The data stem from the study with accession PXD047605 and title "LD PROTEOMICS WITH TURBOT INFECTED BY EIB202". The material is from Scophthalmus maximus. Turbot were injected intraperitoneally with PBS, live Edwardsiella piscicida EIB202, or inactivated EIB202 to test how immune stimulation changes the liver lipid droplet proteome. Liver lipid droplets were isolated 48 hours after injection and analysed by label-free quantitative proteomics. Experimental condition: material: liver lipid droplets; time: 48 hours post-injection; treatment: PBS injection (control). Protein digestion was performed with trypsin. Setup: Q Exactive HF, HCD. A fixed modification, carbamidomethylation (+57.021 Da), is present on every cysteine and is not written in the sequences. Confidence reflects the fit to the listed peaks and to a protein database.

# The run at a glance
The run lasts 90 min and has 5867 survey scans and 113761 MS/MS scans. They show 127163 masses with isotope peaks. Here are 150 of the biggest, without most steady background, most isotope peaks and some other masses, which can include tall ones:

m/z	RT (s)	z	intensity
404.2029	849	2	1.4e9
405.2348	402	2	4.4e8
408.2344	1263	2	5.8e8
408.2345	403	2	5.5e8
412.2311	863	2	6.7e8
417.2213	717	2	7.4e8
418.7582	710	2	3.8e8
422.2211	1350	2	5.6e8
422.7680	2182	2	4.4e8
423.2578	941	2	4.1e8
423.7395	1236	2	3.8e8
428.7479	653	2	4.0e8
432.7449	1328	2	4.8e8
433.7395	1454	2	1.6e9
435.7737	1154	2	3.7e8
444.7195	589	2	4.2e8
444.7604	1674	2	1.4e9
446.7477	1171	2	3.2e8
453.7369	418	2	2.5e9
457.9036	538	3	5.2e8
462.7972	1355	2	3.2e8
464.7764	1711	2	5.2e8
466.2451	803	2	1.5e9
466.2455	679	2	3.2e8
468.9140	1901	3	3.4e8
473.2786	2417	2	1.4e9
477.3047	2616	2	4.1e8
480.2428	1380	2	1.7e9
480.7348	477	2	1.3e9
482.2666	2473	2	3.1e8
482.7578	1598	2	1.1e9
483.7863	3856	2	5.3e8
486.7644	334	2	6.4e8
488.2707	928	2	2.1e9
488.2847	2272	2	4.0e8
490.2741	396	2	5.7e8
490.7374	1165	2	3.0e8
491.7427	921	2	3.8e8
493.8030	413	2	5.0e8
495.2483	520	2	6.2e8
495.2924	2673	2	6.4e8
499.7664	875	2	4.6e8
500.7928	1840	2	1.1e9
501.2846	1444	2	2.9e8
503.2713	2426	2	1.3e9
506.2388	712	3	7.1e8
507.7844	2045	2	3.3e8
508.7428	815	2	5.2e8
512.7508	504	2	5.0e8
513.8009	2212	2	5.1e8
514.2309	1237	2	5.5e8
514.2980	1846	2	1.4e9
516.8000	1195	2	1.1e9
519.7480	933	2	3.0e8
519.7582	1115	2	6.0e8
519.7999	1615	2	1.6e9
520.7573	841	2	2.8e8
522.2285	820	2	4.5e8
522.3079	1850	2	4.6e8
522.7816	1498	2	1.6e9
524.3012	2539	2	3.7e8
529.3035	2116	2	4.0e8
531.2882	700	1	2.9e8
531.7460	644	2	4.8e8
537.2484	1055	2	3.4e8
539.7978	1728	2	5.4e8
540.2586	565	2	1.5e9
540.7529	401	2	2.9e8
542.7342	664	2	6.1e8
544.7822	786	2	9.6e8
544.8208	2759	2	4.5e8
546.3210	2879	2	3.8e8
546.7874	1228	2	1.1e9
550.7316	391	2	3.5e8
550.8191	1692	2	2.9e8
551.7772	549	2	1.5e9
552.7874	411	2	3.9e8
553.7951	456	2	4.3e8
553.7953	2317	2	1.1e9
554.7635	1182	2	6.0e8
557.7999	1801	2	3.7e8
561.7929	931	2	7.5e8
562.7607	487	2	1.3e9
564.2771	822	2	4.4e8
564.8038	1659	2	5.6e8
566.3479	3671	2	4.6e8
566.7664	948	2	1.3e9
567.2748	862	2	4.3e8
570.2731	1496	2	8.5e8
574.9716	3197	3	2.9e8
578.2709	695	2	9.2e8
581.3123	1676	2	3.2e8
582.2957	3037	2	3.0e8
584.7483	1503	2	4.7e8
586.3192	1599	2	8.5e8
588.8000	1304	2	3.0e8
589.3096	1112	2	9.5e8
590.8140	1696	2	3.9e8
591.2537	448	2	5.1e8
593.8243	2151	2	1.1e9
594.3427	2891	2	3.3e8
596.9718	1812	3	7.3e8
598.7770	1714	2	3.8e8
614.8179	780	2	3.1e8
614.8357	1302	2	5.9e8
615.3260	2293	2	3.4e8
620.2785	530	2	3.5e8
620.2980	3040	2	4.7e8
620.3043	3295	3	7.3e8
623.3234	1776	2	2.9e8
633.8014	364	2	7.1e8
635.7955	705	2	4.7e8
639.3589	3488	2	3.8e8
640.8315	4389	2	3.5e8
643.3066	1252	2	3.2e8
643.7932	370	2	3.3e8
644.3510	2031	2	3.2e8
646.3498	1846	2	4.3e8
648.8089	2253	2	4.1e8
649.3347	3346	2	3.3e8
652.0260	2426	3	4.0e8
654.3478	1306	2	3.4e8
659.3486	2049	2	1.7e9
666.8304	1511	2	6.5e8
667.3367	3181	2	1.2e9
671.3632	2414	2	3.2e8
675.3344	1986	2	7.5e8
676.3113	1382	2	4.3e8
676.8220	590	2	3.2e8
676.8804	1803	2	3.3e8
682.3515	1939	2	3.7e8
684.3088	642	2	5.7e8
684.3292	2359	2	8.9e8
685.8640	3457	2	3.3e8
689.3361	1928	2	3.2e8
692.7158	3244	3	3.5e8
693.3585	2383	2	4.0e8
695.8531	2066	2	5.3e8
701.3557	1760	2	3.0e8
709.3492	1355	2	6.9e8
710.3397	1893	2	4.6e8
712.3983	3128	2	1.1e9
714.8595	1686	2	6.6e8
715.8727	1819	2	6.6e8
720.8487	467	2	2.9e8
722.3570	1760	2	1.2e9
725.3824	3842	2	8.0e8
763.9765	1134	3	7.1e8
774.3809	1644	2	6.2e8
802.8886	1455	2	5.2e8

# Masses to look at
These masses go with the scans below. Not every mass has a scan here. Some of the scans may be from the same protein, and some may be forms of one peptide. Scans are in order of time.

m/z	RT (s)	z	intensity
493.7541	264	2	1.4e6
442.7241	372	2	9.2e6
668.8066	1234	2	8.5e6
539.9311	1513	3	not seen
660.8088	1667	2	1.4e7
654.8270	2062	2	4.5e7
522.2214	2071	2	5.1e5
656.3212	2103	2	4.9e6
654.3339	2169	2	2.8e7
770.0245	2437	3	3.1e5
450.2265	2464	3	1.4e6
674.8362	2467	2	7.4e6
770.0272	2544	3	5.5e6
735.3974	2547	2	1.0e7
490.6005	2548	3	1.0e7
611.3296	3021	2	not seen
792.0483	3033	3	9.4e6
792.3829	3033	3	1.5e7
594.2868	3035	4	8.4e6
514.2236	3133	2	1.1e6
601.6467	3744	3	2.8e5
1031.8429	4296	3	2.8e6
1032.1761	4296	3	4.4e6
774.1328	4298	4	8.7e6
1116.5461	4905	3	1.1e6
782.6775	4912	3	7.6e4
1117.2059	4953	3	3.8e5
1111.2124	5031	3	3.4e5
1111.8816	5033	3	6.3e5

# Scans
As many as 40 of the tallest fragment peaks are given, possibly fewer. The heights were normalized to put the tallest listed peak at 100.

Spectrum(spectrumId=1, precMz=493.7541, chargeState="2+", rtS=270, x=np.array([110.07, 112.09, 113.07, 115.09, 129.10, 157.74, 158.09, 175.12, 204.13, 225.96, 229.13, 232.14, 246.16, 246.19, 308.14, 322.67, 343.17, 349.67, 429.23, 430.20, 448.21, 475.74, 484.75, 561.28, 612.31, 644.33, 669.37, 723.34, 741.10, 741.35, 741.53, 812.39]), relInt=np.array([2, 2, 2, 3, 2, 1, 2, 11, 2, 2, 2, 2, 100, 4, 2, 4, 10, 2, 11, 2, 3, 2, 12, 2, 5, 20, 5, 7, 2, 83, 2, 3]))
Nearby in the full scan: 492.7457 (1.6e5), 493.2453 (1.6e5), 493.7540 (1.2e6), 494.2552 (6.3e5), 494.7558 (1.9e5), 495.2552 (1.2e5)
Fragment assignments: y2 246.16; b7 741.35; y6 644.33; precursor-H2O^2+ 484.75; y8^2+ 429.23; y1 175.12; b3 343.17; b7-H2O 723.34; y6^2+ 322.67; b8 812.39; y4 448.21; y2-NH3 229.13; y4-H2O 430.20; immonium R-NH3 112.09; y1-NH3 158.09
Top hit: EGRPVSDAR (0.85)
Source protein: Sulfurtransferase (F2P81_009919, A0A6A4SWE6)

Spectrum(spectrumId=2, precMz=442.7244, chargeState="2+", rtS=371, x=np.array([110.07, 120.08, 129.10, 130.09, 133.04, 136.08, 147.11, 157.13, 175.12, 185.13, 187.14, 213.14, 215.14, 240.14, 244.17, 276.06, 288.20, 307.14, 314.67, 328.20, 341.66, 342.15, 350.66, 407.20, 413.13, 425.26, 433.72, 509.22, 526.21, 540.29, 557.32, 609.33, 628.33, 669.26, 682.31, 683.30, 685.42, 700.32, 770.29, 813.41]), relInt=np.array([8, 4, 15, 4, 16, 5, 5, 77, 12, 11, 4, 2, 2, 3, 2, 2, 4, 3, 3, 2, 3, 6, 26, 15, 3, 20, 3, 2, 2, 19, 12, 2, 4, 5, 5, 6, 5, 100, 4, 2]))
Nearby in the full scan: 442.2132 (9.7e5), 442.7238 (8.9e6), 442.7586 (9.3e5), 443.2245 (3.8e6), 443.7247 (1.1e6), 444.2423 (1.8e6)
Fragment assignments: y5 700.32; a2 157.13; y5^2+ 350.66; y3 425.26; y4 540.29; immonium C(cam) 133.04; y6^2+ 407.20; y1 175.12; b2 185.13; immonium H 110.07; y5-NH3 683.30; y5-NH3^2+ 342.15; y5-H2O 682.31; y2 288.20; precursor-H2O^2+ 433.72; int. CDH 413.13; y5-H2O^2+ 341.66; y6 813.41; int. CD 276.06; int. ICDH 526.21
Top hit: AICDHIR (0.99)
Source protein: Malate dehydrogenase (MDH1, A0A8D3DFL8)

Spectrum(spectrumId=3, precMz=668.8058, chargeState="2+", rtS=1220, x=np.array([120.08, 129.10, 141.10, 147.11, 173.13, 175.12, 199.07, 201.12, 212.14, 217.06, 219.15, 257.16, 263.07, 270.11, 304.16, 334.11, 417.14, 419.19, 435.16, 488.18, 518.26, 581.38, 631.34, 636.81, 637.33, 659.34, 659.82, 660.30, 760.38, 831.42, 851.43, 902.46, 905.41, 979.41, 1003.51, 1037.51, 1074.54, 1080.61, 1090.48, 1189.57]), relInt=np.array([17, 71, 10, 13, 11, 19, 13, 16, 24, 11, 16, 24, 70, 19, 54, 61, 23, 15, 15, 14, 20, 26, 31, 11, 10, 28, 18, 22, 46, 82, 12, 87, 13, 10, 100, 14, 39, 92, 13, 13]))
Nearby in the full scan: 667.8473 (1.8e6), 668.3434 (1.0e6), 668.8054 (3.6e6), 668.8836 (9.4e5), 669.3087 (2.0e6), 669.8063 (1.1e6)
Fragment assignments: y9 1003.51; y8 902.46; y7 831.42; b2 263.07; b3 334.11; y2 304.16; y6 760.38; y10 1074.54; y5 631.34; b4-H2O 417.14; y4 518.26; y1 175.12; b3-CH4SO 270.11; y3 419.19; b4 435.16; b5-H2O 488.18; y11 1189.57; b2-CH4SO 199.07; precursor-CH4SO^2+ 636.81
Top hit: M[+15.9949]DATAAELVDER (0.99)
Source protein: Malate dehydrogenase (MDH1, A0A8D3DFL8)

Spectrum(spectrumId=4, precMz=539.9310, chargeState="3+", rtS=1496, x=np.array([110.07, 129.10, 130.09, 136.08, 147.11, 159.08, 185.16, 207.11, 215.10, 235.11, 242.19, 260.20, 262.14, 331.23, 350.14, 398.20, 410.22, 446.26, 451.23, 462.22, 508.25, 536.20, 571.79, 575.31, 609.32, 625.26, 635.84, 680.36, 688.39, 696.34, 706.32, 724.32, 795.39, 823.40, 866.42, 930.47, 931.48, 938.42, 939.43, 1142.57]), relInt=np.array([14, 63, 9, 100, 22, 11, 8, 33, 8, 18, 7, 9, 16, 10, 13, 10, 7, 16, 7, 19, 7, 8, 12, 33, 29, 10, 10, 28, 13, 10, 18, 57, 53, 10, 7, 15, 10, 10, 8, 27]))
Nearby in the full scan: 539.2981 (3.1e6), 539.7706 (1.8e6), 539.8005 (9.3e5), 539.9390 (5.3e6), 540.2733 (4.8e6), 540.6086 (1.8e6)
Fragment assignments: immonium Y 136.08; y1-H2O 129.10; b7 724.32; y7 795.39; y5 609.32; y6 680.36; y1 147.11; b7-H2O 706.32; y4 446.26; immonium H 110.07; int. DAY 350.14; b8 823.40; b9 938.42; y3 331.23; y7^2+ 398.20; y1-NH3 130.09; y2 260.20; b2 215.10; y2-H2O 242.19; b5 508.25; b4 451.23
Top hit: VDVHGSEVDAYDAIK (0.99)
Source protein: Malate dehydrogenase (MDH1, A0A8D3DFL8)
Probable second peptide in the scan: YALKPNDQILAEDK (3+), giving b2 235.11; y2 262.14; y4 462.22; y5 575.31; y6 688.39; b8 930.47; y10 1142.57

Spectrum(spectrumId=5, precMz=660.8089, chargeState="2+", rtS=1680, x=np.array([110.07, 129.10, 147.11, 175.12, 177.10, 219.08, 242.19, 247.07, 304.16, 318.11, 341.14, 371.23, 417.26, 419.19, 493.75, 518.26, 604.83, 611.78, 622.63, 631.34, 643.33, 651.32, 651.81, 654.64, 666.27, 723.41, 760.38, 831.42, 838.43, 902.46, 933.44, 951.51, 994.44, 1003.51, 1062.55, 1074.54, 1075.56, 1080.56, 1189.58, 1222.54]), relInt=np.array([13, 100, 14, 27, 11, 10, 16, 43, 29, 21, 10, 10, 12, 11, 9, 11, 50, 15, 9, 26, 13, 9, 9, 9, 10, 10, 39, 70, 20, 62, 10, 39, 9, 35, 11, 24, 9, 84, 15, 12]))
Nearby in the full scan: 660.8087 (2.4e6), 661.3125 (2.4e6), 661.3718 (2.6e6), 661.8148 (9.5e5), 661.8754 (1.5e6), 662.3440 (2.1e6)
Compared with scan 3, the neutral mass is about 15.99 Da lighter. The peaks in common include that scan's y4, y5, y6, y7, y8, y9, y10 and y11. Moved by the same mass: scan 3's b2 to 247.07, b3 to 318.11.
Fragment assignments: y7 831.42; y8 902.46; b2 247.07; y6 760.38; y9 1003.51; y2 304.16; y1 175.12; y5 631.34; y10 1074.54; b3 318.11; y11 1189.58; y4 518.26; y3 419.19; a2 219.08; precursor-H2O^2+ 651.81
Top hit: MDATAAELVDER (0.99)
Source protein: Malate dehydrogenase (MDH1, A0A8D3DFL8)
Probable second peptide in the scan: IKEIDFNTTIK (2+), giving y1 147.11; b2 242.19; b3 371.23; y6 723.41; y7 838.43; y8 951.51; b9 1062.55; y9 1080.56

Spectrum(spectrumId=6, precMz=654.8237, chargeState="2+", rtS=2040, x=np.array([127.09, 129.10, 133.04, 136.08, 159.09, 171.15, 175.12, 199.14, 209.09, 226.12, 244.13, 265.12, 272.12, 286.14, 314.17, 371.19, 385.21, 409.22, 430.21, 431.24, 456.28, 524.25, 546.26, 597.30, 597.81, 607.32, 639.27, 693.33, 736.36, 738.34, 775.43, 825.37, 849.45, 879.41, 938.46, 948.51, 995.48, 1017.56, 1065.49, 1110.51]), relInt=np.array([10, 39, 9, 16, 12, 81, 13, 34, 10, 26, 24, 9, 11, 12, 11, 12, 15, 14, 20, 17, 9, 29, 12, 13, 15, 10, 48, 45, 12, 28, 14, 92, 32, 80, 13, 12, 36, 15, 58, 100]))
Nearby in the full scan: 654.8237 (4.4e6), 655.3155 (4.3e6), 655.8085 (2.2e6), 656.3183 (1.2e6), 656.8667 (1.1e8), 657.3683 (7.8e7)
Fragment assignments: y10 1110.51; y7 825.37; a2 171.15; y5 639.27; y9 995.48; b2 199.14; y4 524.25; y6 738.34; int. VDGL 385.21; y3 409.22; y8 938.46; y1 175.12; b4 371.19; int. DGL 286.14; b3 314.17; int. VDG 272.12
Top hit: VVDGLSVN[+0.9840]DFSR (0.99)
Source protein: Malate dehydrogenase (MDH1, A0A8D3DFL8)

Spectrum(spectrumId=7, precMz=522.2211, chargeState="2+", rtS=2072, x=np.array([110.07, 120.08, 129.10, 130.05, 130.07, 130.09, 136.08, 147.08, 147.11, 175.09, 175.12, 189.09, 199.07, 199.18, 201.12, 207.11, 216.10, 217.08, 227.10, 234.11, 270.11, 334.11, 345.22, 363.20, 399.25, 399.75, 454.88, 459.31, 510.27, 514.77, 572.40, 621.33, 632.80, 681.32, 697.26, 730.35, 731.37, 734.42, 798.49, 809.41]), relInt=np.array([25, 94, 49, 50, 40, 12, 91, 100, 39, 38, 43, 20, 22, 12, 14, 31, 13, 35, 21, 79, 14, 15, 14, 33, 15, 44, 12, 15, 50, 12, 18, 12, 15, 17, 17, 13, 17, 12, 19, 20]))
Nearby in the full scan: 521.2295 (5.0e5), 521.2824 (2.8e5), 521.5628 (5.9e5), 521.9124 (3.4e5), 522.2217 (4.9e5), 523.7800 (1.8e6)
Fragment assignments: y1 147.08; immonium F 120.08; y2 234.11; y1-NH3 130.05; b2 217.08; b2-H2O 199.07; a2 189.09; b6 697.26; int. AM[+15.9949]D 334.11; b3-H2O 270.11; y2-H2O 216.10
Top hit: DTAM[+15.9949]DFLSQ (0.80)
Source protein: Malate dehydrogenase (MDH1, A0A8D3DFL8), if the peptide is right

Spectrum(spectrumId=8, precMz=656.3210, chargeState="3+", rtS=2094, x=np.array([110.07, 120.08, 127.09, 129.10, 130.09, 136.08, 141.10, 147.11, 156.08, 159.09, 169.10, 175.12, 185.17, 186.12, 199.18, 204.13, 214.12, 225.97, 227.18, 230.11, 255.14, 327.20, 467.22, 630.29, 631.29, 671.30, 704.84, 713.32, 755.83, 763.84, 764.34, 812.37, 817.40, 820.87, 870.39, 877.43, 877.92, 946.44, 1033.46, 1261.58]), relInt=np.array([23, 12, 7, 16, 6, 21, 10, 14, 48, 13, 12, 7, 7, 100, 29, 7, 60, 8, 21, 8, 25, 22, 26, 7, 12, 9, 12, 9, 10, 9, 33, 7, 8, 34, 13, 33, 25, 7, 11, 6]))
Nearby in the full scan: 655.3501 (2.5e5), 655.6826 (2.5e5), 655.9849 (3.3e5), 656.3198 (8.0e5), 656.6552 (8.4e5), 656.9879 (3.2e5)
Fragment assignments: a2 186.12; b2 214.12; y1 156.08; y14^2+ 820.87; y13^2+ 764.34; y15^2+ 877.43; int. II-CO 199.18; y4 467.22; y2 255.14; immonium H 110.07; b3 327.20; int. II 227.18; immonium Y 136.08; immonium W 159.09; y9 1033.46; y13-NH3^2+ 755.83; y12^2+ 671.30; int. TQ 230.11; y5 630.29; y14-NH3^2+ 812.37; y8 946.44
Top hit: NVIIWGNHSSTQYPDVH (0.99)
Source protein: Malate dehydrogenase (MDH1, A0A8D3DFL8)

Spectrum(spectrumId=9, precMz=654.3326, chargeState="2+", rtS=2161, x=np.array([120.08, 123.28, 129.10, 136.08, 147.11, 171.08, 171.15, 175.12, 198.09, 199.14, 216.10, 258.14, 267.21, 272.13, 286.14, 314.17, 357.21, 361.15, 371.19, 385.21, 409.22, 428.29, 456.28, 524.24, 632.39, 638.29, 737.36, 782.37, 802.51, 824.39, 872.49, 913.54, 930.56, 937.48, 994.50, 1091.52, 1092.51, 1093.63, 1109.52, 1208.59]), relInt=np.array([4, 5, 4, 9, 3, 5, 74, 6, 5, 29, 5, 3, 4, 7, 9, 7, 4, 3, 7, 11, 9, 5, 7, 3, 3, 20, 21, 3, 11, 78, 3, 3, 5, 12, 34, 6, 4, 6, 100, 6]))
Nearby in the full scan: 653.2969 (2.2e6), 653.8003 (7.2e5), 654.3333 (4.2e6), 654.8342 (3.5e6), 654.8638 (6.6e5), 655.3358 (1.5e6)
Against scan 6, this peptide measures about 0.98 Da lighter. Recurring here: scan 6's b2, b3, b4, y1, y3 and y4. Moved by the same mass: scan 6's y5 to 638.29, y6 to 737.36, y7 to 824.39, y8 to 937.48, y9 to 994.50.
Fragment assignments: y10 1109.52; y7 824.39; a2 171.15; y9 994.50; b2 199.14; y6 737.36; y5 638.29; y8 937.48; int. VDGL 385.21; y3 409.22; int. DGL 286.14; int. VDG 272.13; b4 371.19; b3 314.17; y11 1208.59; y10-H2O 1091.52; y1 175.12; y10-NH3 1092.51; int. GLSV 357.21; immonium F 120.08; int. GLS 258.14; y4 524.24
Top hit: VVDGLSVNDFSR (0.99)
Source protein: Malate dehydrogenase (MDH1, A0A8D3DFL8)

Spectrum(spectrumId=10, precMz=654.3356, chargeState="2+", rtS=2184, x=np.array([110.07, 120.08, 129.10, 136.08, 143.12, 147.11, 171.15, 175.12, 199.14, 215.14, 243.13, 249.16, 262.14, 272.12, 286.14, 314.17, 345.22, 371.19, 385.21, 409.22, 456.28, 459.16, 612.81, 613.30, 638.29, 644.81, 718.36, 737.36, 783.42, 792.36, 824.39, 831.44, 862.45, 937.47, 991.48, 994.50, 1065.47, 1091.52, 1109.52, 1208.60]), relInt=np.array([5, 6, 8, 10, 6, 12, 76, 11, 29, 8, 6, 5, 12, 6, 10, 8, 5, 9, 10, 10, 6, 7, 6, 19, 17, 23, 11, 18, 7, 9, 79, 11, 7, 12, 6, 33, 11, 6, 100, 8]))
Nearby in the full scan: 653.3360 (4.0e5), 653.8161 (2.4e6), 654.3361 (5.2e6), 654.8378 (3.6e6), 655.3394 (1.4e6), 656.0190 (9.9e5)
The same precursor as scan 9 and at about the same time. Recurring here: scan 9's y3, y5, y6, y7, y8, y9, y10 and y11.
Fragment assignments: y10 1109.52; y7 824.39; a2 171.15; y9 994.50; b2 199.14; y6 737.36; y5 638.29; y8 937.47; y1 175.12; int. DGL 286.14; int. VDGL 385.21; y3 409.22; b4 371.19; y11 1208.60; b3 314.17; y10-H2O 1091.52; immonium F 120.08; int. VDG 272.12
Top hit: VVDGLSVNDFSR (0.99)
Source protein: Malate dehydrogenase (MDH1, A0A8D3DFL8)

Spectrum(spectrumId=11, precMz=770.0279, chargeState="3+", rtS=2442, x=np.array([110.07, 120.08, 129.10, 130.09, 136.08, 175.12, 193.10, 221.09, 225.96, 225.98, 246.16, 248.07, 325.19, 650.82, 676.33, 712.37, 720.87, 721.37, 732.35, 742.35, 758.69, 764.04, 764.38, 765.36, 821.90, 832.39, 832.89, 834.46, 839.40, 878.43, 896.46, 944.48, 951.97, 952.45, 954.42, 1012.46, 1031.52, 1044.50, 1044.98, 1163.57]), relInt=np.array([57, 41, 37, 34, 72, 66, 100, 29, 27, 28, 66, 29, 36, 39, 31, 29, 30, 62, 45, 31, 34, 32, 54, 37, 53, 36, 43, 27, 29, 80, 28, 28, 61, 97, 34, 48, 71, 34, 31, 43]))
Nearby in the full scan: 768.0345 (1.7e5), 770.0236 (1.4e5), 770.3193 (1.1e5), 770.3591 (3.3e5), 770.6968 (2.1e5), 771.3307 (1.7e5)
Fragment assignments: a2 193.10; y15^2+ 878.43; immonium Y 136.08; y1 175.12; y2 246.16; y16^2+ 951.97; immonium H 110.07; y13^2+ 764.38; y14^2+ 821.90; y10 1163.57; immonium F 120.08; y11^2+ 650.82; y18^2+ 1044.50; b2 221.09; y7 834.46
Top hit: GYGQM[+15.9949]LDNLHAEEFQVVDAR (0.99)
Source protein: Sulfurtransferase (F2P81_009919, A0A6A4SWE6)

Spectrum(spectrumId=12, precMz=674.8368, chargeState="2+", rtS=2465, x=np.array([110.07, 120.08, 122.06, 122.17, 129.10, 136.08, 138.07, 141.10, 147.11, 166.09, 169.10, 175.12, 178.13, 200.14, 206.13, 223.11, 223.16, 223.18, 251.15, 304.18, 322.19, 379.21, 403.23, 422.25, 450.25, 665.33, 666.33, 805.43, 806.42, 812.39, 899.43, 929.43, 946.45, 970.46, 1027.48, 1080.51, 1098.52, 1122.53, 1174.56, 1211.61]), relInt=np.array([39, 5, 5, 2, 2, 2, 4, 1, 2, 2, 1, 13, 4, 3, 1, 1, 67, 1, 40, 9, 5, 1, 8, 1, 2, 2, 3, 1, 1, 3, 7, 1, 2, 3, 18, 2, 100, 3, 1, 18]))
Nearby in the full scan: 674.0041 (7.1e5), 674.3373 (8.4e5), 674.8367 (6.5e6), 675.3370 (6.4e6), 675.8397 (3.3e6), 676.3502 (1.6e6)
Fragment assignments: y10 1098.52; a2 223.16; b2 251.15; immonium H 110.07; y9 1027.48; y11 1211.61; y1 175.12; b3-H2O 304.18; y3 403.23; y7 899.43; immonium F 120.08; b3 322.19; y8 970.46; precursor-NH3^2+ 666.33; y6 812.39; b9 946.45; y5 665.33; y10-H2O 1080.51; b5 450.25; a5 422.25; b4 379.21
Top hit: HIAGASFFDIDR (0.99)
Source protein: Sulfurtransferase (F2P81_009919, A0A6A4SWE6)

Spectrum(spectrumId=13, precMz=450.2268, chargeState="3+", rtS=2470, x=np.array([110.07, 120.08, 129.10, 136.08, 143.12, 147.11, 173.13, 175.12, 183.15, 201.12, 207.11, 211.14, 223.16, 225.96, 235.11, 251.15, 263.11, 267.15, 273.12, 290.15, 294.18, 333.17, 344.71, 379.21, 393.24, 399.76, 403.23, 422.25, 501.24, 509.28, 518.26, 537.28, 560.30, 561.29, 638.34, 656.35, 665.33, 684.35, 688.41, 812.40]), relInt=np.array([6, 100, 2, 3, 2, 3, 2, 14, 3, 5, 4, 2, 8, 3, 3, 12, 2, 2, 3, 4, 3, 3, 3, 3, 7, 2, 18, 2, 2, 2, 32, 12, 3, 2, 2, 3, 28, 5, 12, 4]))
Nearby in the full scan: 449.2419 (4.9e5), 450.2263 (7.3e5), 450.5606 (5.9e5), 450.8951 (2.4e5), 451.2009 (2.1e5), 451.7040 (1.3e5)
The same neutral mass as scan 12, in a different charge state and at about the same time. Shared peaks include that scan's b2, b4, y1, y3, y5 and y6.
Fragment assignments: immonium F 120.08; y4 518.26; y5 665.33; y3 403.23; y1 175.12; b6 537.28; b2 251.15; a2 223.16; immonium H 110.07; b7 684.35; y2 290.15; int. SF-CO 207.11; y6 812.40; y2-NH3 273.12; b4 379.21; int. SF 235.11; y5^2+ 333.17; y4-NH3 501.24; a6 509.28; int. FD 263.11
Top hit: HIAGASFFDIDR (0.99)
Source protein: Sulfurtransferase (F2P81_009919, A0A6A4SWE6)

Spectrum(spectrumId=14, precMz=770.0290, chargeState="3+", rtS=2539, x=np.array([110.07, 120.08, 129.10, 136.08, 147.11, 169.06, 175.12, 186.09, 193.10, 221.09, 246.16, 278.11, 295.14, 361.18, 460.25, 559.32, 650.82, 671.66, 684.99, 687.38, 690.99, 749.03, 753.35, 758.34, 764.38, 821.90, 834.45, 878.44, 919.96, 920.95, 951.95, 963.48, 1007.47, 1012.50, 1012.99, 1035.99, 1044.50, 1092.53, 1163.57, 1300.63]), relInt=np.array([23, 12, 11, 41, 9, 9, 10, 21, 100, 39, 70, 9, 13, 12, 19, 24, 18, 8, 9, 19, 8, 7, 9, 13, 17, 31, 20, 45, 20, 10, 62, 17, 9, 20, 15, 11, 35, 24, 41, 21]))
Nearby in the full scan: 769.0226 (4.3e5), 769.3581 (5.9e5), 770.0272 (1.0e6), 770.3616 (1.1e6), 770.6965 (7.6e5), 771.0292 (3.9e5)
The same precursor as scan 11, but 2 min later. The peaks in common include that scan's y7, y10, y11^2+, y13^2+, y14^2+, y15^2+, y16^2+ and y18^2+.
Fragment assignments: a2 193.10; y2 246.16; y16^2+ 951.95; y15^2+ 878.44; y10 1163.57; immonium Y 136.08; b2 221.09; y18^2+ 1044.50; y14^2+ 821.90; y9 1092.53; y5 559.32; immonium H 110.07; int. GQ 186.09; y11 1300.63; y18-CH4SO^2+ 1012.50; y7 834.45; y16-CH4SO^2+ 919.96; y4 460.25; y6 687.38; y11^2+ 650.82; y13^2+ 764.38; y8 963.48; y3 361.18; immonium F 120.08; y18-NH3^2+ 1035.99; y1 175.12; y17-NH3^2+ 1007.47; b3 278.11
Top hit: GYGQM[+15.9949]LDNLHAEEFQVVDAR (0.99)
Source protein: Sulfurtransferase (F2P81_009919, A0A6A4SWE6)

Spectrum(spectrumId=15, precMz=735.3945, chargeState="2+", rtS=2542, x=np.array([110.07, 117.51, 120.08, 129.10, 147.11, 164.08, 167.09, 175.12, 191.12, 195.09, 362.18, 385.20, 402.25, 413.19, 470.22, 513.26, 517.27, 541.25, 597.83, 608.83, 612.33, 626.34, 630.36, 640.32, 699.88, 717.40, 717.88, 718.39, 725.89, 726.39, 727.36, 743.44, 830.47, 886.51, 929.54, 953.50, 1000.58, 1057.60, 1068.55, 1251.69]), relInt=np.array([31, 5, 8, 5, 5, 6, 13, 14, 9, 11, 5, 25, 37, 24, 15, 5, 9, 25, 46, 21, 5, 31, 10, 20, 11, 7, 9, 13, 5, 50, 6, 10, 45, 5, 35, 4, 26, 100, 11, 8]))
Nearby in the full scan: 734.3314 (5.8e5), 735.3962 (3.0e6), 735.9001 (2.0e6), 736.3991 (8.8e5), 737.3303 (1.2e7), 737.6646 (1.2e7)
Fragment assignments: y11 1057.60; precursor-H2O^2+ 726.39; y12^2+ 597.83; y8 830.47; y4 402.25; y9 929.54; immonium H 110.07; y13^2+ 626.34; y10 1000.58; b6 541.25; a4 385.20; b4 413.19; b7 640.32; b5 470.22; y1 175.12; int. GH-CO 167.09; b11 1068.55; int. GH 195.09; y14^2+ 699.88; y7 743.44; y6 630.36; a2 191.12; y5 517.27; y13 1251.69; immonium F 120.08; a7 612.33; a6 513.26
Top hit: AFGHGAVSLLDGGLR (0.99)
Source protein: Sulfurtransferase (F2P81_009919, A0A6A4SWE6)

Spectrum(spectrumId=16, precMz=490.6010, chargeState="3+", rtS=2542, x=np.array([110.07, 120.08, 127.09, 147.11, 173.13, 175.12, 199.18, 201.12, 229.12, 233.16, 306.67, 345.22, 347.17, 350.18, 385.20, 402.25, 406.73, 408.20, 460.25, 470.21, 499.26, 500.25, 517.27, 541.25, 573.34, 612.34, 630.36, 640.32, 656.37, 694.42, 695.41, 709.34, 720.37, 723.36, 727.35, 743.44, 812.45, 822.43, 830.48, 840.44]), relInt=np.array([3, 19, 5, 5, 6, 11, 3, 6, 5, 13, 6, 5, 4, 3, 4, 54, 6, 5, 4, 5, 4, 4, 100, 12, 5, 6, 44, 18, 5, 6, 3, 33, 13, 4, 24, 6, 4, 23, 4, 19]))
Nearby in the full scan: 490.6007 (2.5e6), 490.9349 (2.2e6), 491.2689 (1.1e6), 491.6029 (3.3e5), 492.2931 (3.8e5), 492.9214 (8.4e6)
Same neutral mass as scan 15, in a different charge state and at about the same time. The peaks in common include that scan's b6, b7, y1, y4, y5, y6, y7 and y8.
Fragment assignments: y5 517.27; y4 402.25; y6 630.36; b8-H2O 709.34; b8 727.35; b9-H2O 822.43; b9 840.44; immonium F 120.08; b7 640.32; b6 541.25; y1 175.12; int. SL 201.12; y7 743.44; int. SL-CO 173.13; y3 345.22; b5 470.21; int. LD 229.12; y8 830.48; y5-NH3 500.25; y5-H2O 499.26; immonium H 110.07
Top hit: AFGHGAVSLLDGGLR (0.99)
Source protein: Sulfurtransferase (F2P81_009919, A0A6A4SWE6)

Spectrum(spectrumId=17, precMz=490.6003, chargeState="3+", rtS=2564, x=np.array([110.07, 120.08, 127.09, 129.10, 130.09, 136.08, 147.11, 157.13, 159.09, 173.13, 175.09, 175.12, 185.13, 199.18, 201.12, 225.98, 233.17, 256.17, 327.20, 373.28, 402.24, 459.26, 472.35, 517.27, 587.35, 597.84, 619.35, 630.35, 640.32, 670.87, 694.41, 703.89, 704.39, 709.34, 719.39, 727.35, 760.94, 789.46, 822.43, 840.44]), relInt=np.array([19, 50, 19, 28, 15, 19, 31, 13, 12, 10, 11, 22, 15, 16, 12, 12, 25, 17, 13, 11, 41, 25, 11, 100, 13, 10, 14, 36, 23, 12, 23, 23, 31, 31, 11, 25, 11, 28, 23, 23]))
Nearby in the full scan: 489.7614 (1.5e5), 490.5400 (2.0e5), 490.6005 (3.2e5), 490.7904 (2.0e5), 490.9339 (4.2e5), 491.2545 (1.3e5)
The same precursor as scan 16 and at about the same time. The peaks in common include that scan's b7, b8, b9, y1, y4, y5 and y6.
Fragment assignments: y5 517.27; immonium F 120.08; y4 402.24; y6 630.35; b8-H2O 709.34; b8 727.35; b9 840.44; b7 640.32; b9-H2O 822.43; y1 175.12; immonium H 110.07; int. SL 201.12; int. SL-CO 173.13; y12^2+ 597.84
Top hit: AFGHGAVSLLDGGLR (0.99)
Source protein: Sulfurtransferase (F2P81_009919, A0A6A4SWE6)

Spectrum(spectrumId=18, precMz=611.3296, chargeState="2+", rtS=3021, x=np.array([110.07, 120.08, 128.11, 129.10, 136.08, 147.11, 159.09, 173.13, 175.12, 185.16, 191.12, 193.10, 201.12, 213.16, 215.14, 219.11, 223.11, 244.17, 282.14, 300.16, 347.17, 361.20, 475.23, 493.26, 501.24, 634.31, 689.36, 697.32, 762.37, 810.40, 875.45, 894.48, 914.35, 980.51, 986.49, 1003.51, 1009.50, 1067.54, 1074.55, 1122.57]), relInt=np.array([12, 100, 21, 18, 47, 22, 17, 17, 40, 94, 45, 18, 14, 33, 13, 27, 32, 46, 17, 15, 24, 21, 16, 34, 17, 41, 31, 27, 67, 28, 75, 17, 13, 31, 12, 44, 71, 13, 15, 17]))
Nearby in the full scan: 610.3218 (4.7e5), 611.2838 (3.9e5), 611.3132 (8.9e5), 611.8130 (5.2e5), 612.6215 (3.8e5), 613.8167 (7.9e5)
Fragment assignments: a2 185.16; y8 1009.50; immonium Y 136.08; y2 244.17; b2 213.16; y5-NH3 689.36; y1 147.11; y1-H2O 129.10; immonium W 159.09; y7 894.48
Top hit: VLDTSWYLPK (0.99)
Source protein: Sulfurtransferase (F2P81_009919, A0A6A4SWE6)
Probable second peptide in the scan: FAQLQCLWR (2+), giving y1 175.12; b2 219.11; b3 347.17; y2 361.20; y4 634.31; y5 762.37; y6 875.45; y7 1003.51; y8 1074.55

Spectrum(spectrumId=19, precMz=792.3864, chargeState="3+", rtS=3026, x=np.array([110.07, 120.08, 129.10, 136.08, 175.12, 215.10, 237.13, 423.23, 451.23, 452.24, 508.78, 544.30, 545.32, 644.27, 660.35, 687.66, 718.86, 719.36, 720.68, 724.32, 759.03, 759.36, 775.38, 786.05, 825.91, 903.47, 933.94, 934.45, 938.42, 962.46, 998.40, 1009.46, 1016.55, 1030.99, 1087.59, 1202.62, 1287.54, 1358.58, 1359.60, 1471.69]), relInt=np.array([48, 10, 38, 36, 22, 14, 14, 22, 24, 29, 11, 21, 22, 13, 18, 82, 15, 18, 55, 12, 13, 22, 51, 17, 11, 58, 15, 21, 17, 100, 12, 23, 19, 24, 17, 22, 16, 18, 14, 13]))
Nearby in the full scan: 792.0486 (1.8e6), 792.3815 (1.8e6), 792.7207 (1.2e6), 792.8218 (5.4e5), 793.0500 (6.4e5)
Fragment assignments: y17^2+ 962.46; y18^3+ 687.66; y7 903.47; y19^3+ 720.68; y6 775.38; immonium H 110.07; immonium Y 136.08; y7^2+ 452.24; b4 451.23; y18^2+ 1030.99; b10 1009.46; a4 423.23; y10 1202.62; y1 175.12; y4 545.32; y20^3+ isotope 759.36; y9^2+ 544.30; y16^2+ isotope 934.45; y8 1016.55; y12^2+ isotope 719.36; b13 1358.58; y5 660.35; y9 1087.59; precursor-H2O^3+ 786.05; b9 938.42; b12 1287.54; y12^2+ 718.86; y16^2+ 933.94; int. VH 237.13; b2 215.10; b12^2+ 644.27; y20^3+ 759.03; b7 724.32; y8^2+ 508.78; y14^2+ 825.91
Top hit: VDVHGSEVDAYDAIKDDAWLR picked at isotope +1 (0.99)
Source protein: Malate dehydrogenase (MDH1, A0A8D3DFL8)

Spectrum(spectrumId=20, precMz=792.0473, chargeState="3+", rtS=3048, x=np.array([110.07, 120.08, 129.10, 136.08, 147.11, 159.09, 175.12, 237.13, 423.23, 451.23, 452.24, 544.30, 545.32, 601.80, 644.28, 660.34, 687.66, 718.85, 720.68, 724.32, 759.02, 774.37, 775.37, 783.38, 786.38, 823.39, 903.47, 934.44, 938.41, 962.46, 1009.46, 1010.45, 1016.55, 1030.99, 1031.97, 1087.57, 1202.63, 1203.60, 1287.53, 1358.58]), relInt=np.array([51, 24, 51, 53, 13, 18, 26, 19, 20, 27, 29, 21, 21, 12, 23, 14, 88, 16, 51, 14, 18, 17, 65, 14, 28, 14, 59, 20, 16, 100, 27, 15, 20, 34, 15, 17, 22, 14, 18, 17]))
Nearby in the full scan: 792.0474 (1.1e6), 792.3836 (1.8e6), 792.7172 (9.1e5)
Relative to scan 4, this peptide measures about 756.35 Da heavier. Recurring here: scan 4's b4, b7, b8 and b9. Shifted by that mass: that scan's y1 to 903.47 (y7 here), y2 to 1016.55 (y8 here), y4 to 1202.63 (y10 here).
Fragment assignments: y17^2+ 962.46; y18^3+ 687.66; y6 775.37; y7 903.47; immonium Y 136.08; immonium H 110.07; y19^3+ 720.68; y18^2+ 1030.99; y7^2+ 452.24; precursor-NH3^3+ 786.38; b4 451.23; b10 1009.46; y1 175.12; b12^2+ 644.28; y10 1202.63; y9^2+ 544.30; y4 545.32; y8 1016.55; int. VH 237.13; b12 1287.53; immonium W 159.09; b13 1358.58; y12^2+ 718.85; b9 938.41; y5 660.34; b7 724.32; b8 823.39; y10^2+ 601.80
Top hit: VDVHGSEVDAYDAIKDDAWLR (0.99)
Source protein: Malate dehydrogenase (MDH1, A0A8D3DFL8)

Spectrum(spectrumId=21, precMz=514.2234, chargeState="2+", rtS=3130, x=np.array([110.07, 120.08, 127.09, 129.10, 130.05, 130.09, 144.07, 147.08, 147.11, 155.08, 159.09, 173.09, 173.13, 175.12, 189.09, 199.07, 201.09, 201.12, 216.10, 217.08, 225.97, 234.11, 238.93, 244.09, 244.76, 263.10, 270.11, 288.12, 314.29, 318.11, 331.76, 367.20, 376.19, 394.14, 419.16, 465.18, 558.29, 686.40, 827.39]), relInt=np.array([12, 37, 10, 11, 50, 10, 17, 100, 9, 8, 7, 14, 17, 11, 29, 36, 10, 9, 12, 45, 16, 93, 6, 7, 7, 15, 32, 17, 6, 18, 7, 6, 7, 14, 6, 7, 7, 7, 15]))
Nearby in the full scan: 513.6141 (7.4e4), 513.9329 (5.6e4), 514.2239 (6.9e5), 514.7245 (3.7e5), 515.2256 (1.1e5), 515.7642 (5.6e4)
Fragment assignments: y1 147.08; y2 234.11; y1-NH3 130.05; b2 217.08; immonium F 120.08; b2-H2O 199.07; b3-H2O 270.11; a2 189.09; int. AMD 318.11; b3 288.12; int. LS-CO 173.13; int. DF 263.10; int. MDF 394.14; int. TA 173.09; y2-H2O 216.10; int. LS 201.12; int. TA-H2O 155.08; int. AMDF 465.18; int. DFL 376.19; b4 419.16
Top hit: DTAMDFLSQ (0.85)
Source protein: Malate dehydrogenase (MDH1, A0A8D3DFL8)

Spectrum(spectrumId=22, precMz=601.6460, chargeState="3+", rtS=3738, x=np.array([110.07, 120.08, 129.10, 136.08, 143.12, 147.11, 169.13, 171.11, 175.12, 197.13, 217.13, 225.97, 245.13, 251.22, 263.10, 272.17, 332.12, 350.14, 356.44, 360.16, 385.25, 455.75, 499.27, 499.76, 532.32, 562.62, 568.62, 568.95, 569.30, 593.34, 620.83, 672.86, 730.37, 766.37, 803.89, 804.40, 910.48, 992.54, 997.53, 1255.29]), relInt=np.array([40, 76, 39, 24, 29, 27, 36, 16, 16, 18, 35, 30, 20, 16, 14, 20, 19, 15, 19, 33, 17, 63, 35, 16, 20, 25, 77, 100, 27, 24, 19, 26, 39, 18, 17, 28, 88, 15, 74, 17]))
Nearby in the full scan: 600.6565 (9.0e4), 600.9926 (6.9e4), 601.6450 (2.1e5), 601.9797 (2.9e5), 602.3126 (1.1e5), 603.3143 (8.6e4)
Fragment assignments: y15^3+ isotope 568.95; y8 910.48; y15^3+ 568.62; immonium F 120.08; y9 997.53; y8^2+ 455.75; immonium H 110.07; y13^2+ 730.37; a2 169.13; int. PF-CO 217.13; y9^2+ 499.27; int. PFD 360.16; y14^2+ isotope 804.40; y12^2+ 672.86; int. PF 245.13; y2 272.17; y4 532.32; y11-NH3^2+ 620.83; b2 197.13; b14^2+ 766.37; y3 385.25; y14^2+ 803.89; y1 175.12; int. FD 263.10
Top hit: VPFDSFLSPSGHFLPR (0.99)
Source protein: Sulfurtransferase (F2P81_009919, A0A6A4SWE6)

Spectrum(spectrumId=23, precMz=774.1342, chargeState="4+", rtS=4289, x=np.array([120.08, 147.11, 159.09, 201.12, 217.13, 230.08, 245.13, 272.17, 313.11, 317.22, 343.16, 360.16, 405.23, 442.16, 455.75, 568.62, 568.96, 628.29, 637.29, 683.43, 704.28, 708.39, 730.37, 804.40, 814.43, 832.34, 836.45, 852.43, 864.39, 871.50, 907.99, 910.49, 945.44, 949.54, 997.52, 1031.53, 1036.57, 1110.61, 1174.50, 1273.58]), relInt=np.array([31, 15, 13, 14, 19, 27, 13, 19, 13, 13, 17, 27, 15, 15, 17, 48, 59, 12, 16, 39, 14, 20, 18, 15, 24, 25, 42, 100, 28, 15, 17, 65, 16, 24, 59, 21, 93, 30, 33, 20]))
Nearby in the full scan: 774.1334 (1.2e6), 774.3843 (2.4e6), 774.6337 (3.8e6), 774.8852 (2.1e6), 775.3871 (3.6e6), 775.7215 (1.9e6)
Relative to scan 22, this peptide measures about 1290.59 Da heavier. Recurring here: that scan's y2, y8, y8^2+, y9, y13^2+ and y15^3+.
Fragment assignments: y15^2+ 852.43; y8 910.49; y15^3+ isotope 568.96; y9 997.52; y15^3+ 568.62; immonium F 120.08; y10 1110.61; b8 864.39; b2 230.08; int. PFD 360.16; b13-H2O 1273.58; int. PF-CO 217.13; y2 272.17; y13^2+ 730.37; y8^2+ 455.75; b13-H2O^2+ 637.29; int. PGHI 405.23; b4-H2O 442.16; int. LS 201.12; int. PF 245.13; b3-H2O 313.11
Top hit: DNTEPGHIPGSVSVPFDSFLSPSGHFLPR (0.90)
Source protein: Sulfurtransferase (F2P81_009919, A0A6A4SWE6)

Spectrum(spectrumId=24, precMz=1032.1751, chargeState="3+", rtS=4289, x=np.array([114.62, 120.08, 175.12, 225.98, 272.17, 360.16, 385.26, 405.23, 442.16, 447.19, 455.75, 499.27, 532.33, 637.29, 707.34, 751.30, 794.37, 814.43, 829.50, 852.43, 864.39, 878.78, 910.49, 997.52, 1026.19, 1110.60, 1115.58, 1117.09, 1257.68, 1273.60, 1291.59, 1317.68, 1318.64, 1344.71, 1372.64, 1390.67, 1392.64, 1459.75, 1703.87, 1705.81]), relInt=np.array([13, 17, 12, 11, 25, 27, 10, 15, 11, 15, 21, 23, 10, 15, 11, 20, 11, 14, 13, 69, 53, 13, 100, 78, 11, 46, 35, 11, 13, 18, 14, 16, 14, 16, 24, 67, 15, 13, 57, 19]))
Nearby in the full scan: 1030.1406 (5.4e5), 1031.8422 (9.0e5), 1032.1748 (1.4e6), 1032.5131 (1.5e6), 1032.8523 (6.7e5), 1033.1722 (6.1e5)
Fragment assignments: y8 910.49; y9 997.52; y15^2+ 852.43; b14 1390.67; y15 1703.87; b8 864.39; y10 1110.60; y21^2+ 1115.58; int. PFD 360.16; y2 272.17; b14-H2O 1372.64; y9^2+ 499.27; y8^2+ 455.75; b7 751.30; b13-H2O 1273.60; immonium F 120.08; y12 1344.71; y25^2+ 1317.68; int. PFDS 447.19; b13-H2O^2+ 637.29; int. PGHI 405.23; b13 1291.59; y13 1459.75; y11 1257.68; y1 175.12; b4-H2O 442.16; int. PFDSFL 707.34; y3 385.26; y4 532.33
Top hit: DNTEPGHIPGSVSVPFDSFLSPSGHFLPR picked at isotope +1 (0.99)
Source protein: Sulfurtransferase (F2P81_009919, A0A6A4SWE6)

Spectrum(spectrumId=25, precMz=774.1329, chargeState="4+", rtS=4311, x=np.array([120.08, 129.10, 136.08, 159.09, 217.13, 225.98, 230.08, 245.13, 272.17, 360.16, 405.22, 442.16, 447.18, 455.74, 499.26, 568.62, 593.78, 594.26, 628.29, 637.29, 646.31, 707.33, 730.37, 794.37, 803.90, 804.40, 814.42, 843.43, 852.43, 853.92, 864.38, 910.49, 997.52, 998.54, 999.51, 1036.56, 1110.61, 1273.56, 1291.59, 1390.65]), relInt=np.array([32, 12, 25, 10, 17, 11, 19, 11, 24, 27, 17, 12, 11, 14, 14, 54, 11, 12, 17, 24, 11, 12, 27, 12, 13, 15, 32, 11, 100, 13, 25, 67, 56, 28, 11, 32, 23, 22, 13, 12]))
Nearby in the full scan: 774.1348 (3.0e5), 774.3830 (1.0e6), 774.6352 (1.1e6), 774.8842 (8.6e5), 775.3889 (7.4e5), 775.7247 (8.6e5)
The same precursor as scan 23 and at about the same time. Shared peaks include that scan's y2, y8, y8^2+, y9, y10, y13^2+, y15^2+ and y15^3+.
Fragment assignments: y15^2+ 852.43; y8 910.49; y9 997.52; y15^3+ 568.62; immonium F 120.08; int. PFD 360.16; y13^2+ 730.37; b8 864.38; y2 272.17; b13-H2O^2+ 637.29; y10 1110.61; b2 230.08; int. PF-CO 217.13; int. PGHI 405.22; y14^2+ isotope 804.40; y8^2+ 455.74; y9^2+ 499.26; y14^2+ 803.90; b13 1291.59; int. PFDSF 594.26; b14 1390.65; b4-H2O 442.16; b12-H2O^2+ 593.78; y15-H2O^2+ 843.43; b13^2+ 646.31; int. PFDS 447.18; int. PF 245.13
Top hit: DNTEPGHIPGSVSVPFDSFLSPSGHFLPR (0.90)
Source protein: Sulfurtransferase (F2P81_009919, A0A6A4SWE6)

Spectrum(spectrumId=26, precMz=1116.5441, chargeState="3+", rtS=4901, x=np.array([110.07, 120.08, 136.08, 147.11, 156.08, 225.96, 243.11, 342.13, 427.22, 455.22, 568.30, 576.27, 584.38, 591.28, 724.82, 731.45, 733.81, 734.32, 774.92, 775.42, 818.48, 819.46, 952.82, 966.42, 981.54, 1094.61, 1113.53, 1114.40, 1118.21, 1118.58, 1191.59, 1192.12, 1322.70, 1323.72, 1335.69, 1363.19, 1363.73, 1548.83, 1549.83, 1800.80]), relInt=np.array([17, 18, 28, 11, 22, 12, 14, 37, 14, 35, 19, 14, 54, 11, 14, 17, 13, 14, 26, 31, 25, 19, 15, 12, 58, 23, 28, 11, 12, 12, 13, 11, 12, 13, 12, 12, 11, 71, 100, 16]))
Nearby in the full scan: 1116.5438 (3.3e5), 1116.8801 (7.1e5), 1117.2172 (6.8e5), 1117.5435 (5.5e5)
Fragment assignments: y13 isotope 1549.83; y13 1548.83; y8 981.54; y5 584.38; int. PED 342.13; int. IPED 455.22; y13^2+ isotope 775.42; immonium Y 136.08; y13^2+ 774.92; y7 818.48; y9 1094.61; int. PEDLI 568.30; immonium F 120.08; y6 731.45; b5 576.27; int. NAG 243.11; y22^2+ 1191.59; b9 966.42; y1 147.11
Top hit: EGEFISM[+15.9949]GVNAGGNSYGIPEDLIYSFPVQIK (0.90)
Source protein: Malate dehydrogenase (MDH1, A0A8D3DFL8)

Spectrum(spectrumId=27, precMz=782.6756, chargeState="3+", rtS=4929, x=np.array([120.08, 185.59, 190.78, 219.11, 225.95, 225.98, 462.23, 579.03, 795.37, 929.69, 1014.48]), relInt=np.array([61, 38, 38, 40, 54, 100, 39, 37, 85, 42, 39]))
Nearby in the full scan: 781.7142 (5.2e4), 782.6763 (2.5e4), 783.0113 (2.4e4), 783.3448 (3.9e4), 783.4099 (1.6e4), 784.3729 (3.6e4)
Fragment assignments: -
Top hit: unidentified

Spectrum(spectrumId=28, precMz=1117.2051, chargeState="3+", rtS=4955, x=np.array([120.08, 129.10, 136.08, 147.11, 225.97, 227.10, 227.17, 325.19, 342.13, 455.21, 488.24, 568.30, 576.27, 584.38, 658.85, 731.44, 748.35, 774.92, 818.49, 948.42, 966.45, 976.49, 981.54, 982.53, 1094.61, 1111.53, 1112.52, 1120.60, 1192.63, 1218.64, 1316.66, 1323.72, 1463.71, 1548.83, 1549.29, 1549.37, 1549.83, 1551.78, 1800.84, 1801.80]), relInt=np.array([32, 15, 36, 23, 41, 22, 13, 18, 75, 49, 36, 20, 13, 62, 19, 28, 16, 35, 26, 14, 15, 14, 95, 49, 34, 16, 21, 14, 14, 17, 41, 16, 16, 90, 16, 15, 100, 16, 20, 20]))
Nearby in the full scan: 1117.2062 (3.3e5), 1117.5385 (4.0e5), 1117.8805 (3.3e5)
Fragment assignments: y13 isotope 1549.83; y8 981.54; y13 1548.83; int. PED 342.13; y5 584.38; int. IPED 455.21; immonium Y 136.08; y13^2+ 774.92; immonium F 120.08; y6 731.44; y7 818.49; y1 147.11; int. PE 227.10; int. PEDLI 568.30; int. PVQ 325.19; y1-H2O 129.10; y17-NH3^2+ 976.49; b9-H2O 948.42; int. LI 227.17; b5 576.27
Top hit: EGEFISM[+15.9949]GVNAGGN[+0.9840]SYGIPEDLIYSFPVQIK picked at isotope +1 (0.45) / EGEFISM[+15.9949]GVN[+0.9840]AGGNSYGIPEDLIYSFPVQIK picked at isotope +1 (0.40) / EGEFISM[+15.9949]GVNAGGNSYGIPEDLIYSFPVQIK picked at isotope +2 (0.05)
Either deamidation, or the instrument picked a heavier isotope.
Source protein: Malate dehydrogenase (MDH1, A0A8D3DFL8)

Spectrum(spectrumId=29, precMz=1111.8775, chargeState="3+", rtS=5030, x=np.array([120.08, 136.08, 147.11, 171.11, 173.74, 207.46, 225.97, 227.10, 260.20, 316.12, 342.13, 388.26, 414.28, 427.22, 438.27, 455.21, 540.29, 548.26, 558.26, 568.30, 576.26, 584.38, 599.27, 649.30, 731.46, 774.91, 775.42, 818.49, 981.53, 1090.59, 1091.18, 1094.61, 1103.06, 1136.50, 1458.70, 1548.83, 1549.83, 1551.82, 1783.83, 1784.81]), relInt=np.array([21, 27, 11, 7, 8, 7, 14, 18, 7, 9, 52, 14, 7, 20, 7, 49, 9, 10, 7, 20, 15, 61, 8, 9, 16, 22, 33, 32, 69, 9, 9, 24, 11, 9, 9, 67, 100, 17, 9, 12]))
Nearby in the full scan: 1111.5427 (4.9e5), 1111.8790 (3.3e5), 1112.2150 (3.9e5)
Fragment assignments: y13 isotope 1549.83; y8 981.53; y13 1548.83; y5 584.38; int. PED 342.13; int. IPED 455.21; y13^2+ isotope 775.42; y7 818.49; immonium Y 136.08; y9 1094.61; y13^2+ 774.91; immonium F 120.08; int. PEDLI 568.30; int. PE 227.10; y6 731.46; b5 576.26; y3 388.26; b18 1784.81; y1 147.11; b11 1136.50; b3 316.12; int. GI 171.11; y2 260.20; b5-H2O 558.26
Top hit: EGEFISMGVN[+0.9840]AGGNSYGIPEDLIYSFPVQIK picked at isotope +1 (0.45) / EGEFISMGVNAGGNSYGIPEDLIYSFPVQIK picked at isotope +2 (0.30) / EGEFISMGVNAGGN[+0.9840]SYGIPEDLIYSFPVQIK picked at isotope +1 (0.15)
Either deamidation, or the instrument picked a heavier isotope.
Source protein: Malate dehydrogenase (MDH1, A0A8D3DFL8)

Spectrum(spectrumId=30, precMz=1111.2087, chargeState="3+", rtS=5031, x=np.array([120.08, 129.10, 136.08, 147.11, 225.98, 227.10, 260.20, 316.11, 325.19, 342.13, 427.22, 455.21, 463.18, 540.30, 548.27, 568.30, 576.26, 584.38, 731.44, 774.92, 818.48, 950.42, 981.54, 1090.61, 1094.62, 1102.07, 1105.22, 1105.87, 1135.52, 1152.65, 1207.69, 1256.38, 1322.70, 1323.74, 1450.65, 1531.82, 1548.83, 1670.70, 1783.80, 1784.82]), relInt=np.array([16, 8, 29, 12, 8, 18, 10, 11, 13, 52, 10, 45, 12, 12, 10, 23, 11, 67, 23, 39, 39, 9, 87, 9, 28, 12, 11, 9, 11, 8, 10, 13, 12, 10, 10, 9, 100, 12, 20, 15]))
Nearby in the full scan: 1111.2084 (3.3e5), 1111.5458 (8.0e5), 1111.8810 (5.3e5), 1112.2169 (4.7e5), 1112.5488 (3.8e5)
Relative to scan 26, the neutral mass is about 16.01 Da lighter. Recurring here: scan 26's y1, y5, y6, y7, y8, y9, y13 and y13^2+. Moved by the same mass: scan 26's b9 to 950.42.
Fragment assignments: y13 1548.83; y8 981.54; y5 584.38; int. PED 342.13; int. IPED 455.21; y7 818.48; y13^2+ 774.92; immonium Y 136.08; y9 1094.62; int. PEDLI 568.30; y6 731.44; b18 1783.80; int. PE 227.10; immonium F 120.08; int. PVQ 325.19; b17 1670.70; y1 147.11; b4 463.18; b11 1135.52; precursor-H2O^3+ 1105.22; b5 576.26; b3 316.11; a5 548.27; y10 1207.69; b15 1450.65; y2 260.20; b9 950.42; y13-NH3 1531.82; y1-H2O 129.10
Top hit: EGEFISMGVNAGGNSYGIPEDLIYSFPVQIK (0.98)
Source protein: Malate dehydrogenase (MDH1, A0A8D3DFL8)

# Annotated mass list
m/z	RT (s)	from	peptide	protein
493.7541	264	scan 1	EGRPVSDAR	Sulfurtransferase (A0A6A4SWE6)
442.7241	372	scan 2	AICDHIR	MDH1
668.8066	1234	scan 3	M[+15.9949]DATAAELVDER	MDH1
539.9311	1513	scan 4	VDVHGSEVDAYDAIK	MDH1
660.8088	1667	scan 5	MDATAAELVDER	MDH1
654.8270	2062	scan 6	VVDGLSVN[+0.9840]DFSR	MDH1
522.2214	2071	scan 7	DTAM[+15.9949]DFLSQ (uncertain)	MDH1, if the peptide is right
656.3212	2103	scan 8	NVIIWGNHSSTQYPDVH	MDH1
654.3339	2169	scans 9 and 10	VVDGLSVNDFSR	MDH1
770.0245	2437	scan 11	GYGQM[+15.9949]LDNLHAEEFQVVDAR	Sulfurtransferase (A0A6A4SWE6)
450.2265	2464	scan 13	HIAGASFFDIDR	Sulfurtransferase (A0A6A4SWE6)
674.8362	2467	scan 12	HIAGASFFDIDR	Sulfurtransferase (A0A6A4SWE6)
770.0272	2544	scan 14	GYGQM[+15.9949]LDNLHAEEFQVVDAR	Sulfurtransferase (A0A6A4SWE6)
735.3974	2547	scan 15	AFGHGAVSLLDGGLR	Sulfurtransferase (A0A6A4SWE6)
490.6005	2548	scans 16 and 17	AFGHGAVSLLDGGLR	Sulfurtransferase (A0A6A4SWE6)
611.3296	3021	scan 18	VLDTSWYLPK	Sulfurtransferase (A0A6A4SWE6)
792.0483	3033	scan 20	VDVHGSEVDAYDAIKDDAWLR	MDH1
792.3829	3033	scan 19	VDVHGSEVDAYDAIKDDAWLR picked at isotope +1	MDH1
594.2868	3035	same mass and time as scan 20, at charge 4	VDVHGSEVDAYDAIKDDAWLR	MDH1
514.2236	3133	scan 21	DTAMDFLSQ	MDH1
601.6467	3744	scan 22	VPFDSFLSPSGHFLPR	Sulfurtransferase (A0A6A4SWE6)
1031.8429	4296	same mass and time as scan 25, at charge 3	DNTEPGHIPGSVSVPFDSFLSPSGHFLPR	Sulfurtransferase (A0A6A4SWE6)
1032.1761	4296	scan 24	DNTEPGHIPGSVSVPFDSFLSPSGHFLPR picked at isotope +1	Sulfurtransferase (A0A6A4SWE6)
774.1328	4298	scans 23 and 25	DNTEPGHIPGSVSVPFDSFLSPSGHFLPR	Sulfurtransferase (A0A6A4SWE6)
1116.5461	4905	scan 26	EGEFISM[+15.9949]GVNAGGNSYGIPEDLIYSFPVQIK	MDH1
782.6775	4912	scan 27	unknown	-
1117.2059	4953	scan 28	EGEFISM[+15.9949]GVNAGGN[+0.9840]SYGIPEDLIYSFPVQIK picked at isotope +1 (uncertain)	MDH1
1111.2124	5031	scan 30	EGEFISMGVNAGGNSYGIPEDLIYSFPVQIK	MDH1
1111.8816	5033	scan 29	EGEFISMGVN[+0.9840]AGGNSYGIPEDLIYSFPVQIK picked at isotope +1 (uncertain)	MDH1

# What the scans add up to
- Scans 1, 11, 12, 13, 14, 15, 16, 17, 18, 22, 23, 24 and 25: 7 peptides of Sulfurtransferase (F2P81_009919, A0A6A4SWE6). These scans cover residues 26-35, 48-59, 114-128, 133-141, 160-179 and 193-221 of its 1448 residues.
- Scans 2, 3, 4, 5, 6, 8, 9, 10, 19, 20, 21, 26, 28, 29 and 30: 8 peptides of Malate dehydrogenase (MDH1, A0A8D3DFL8). These scans cover residues 200-216, 220-240, 269-275, 283-313, 319-330 and 333-353 of its 353 residues. Scan 7 may belong here too.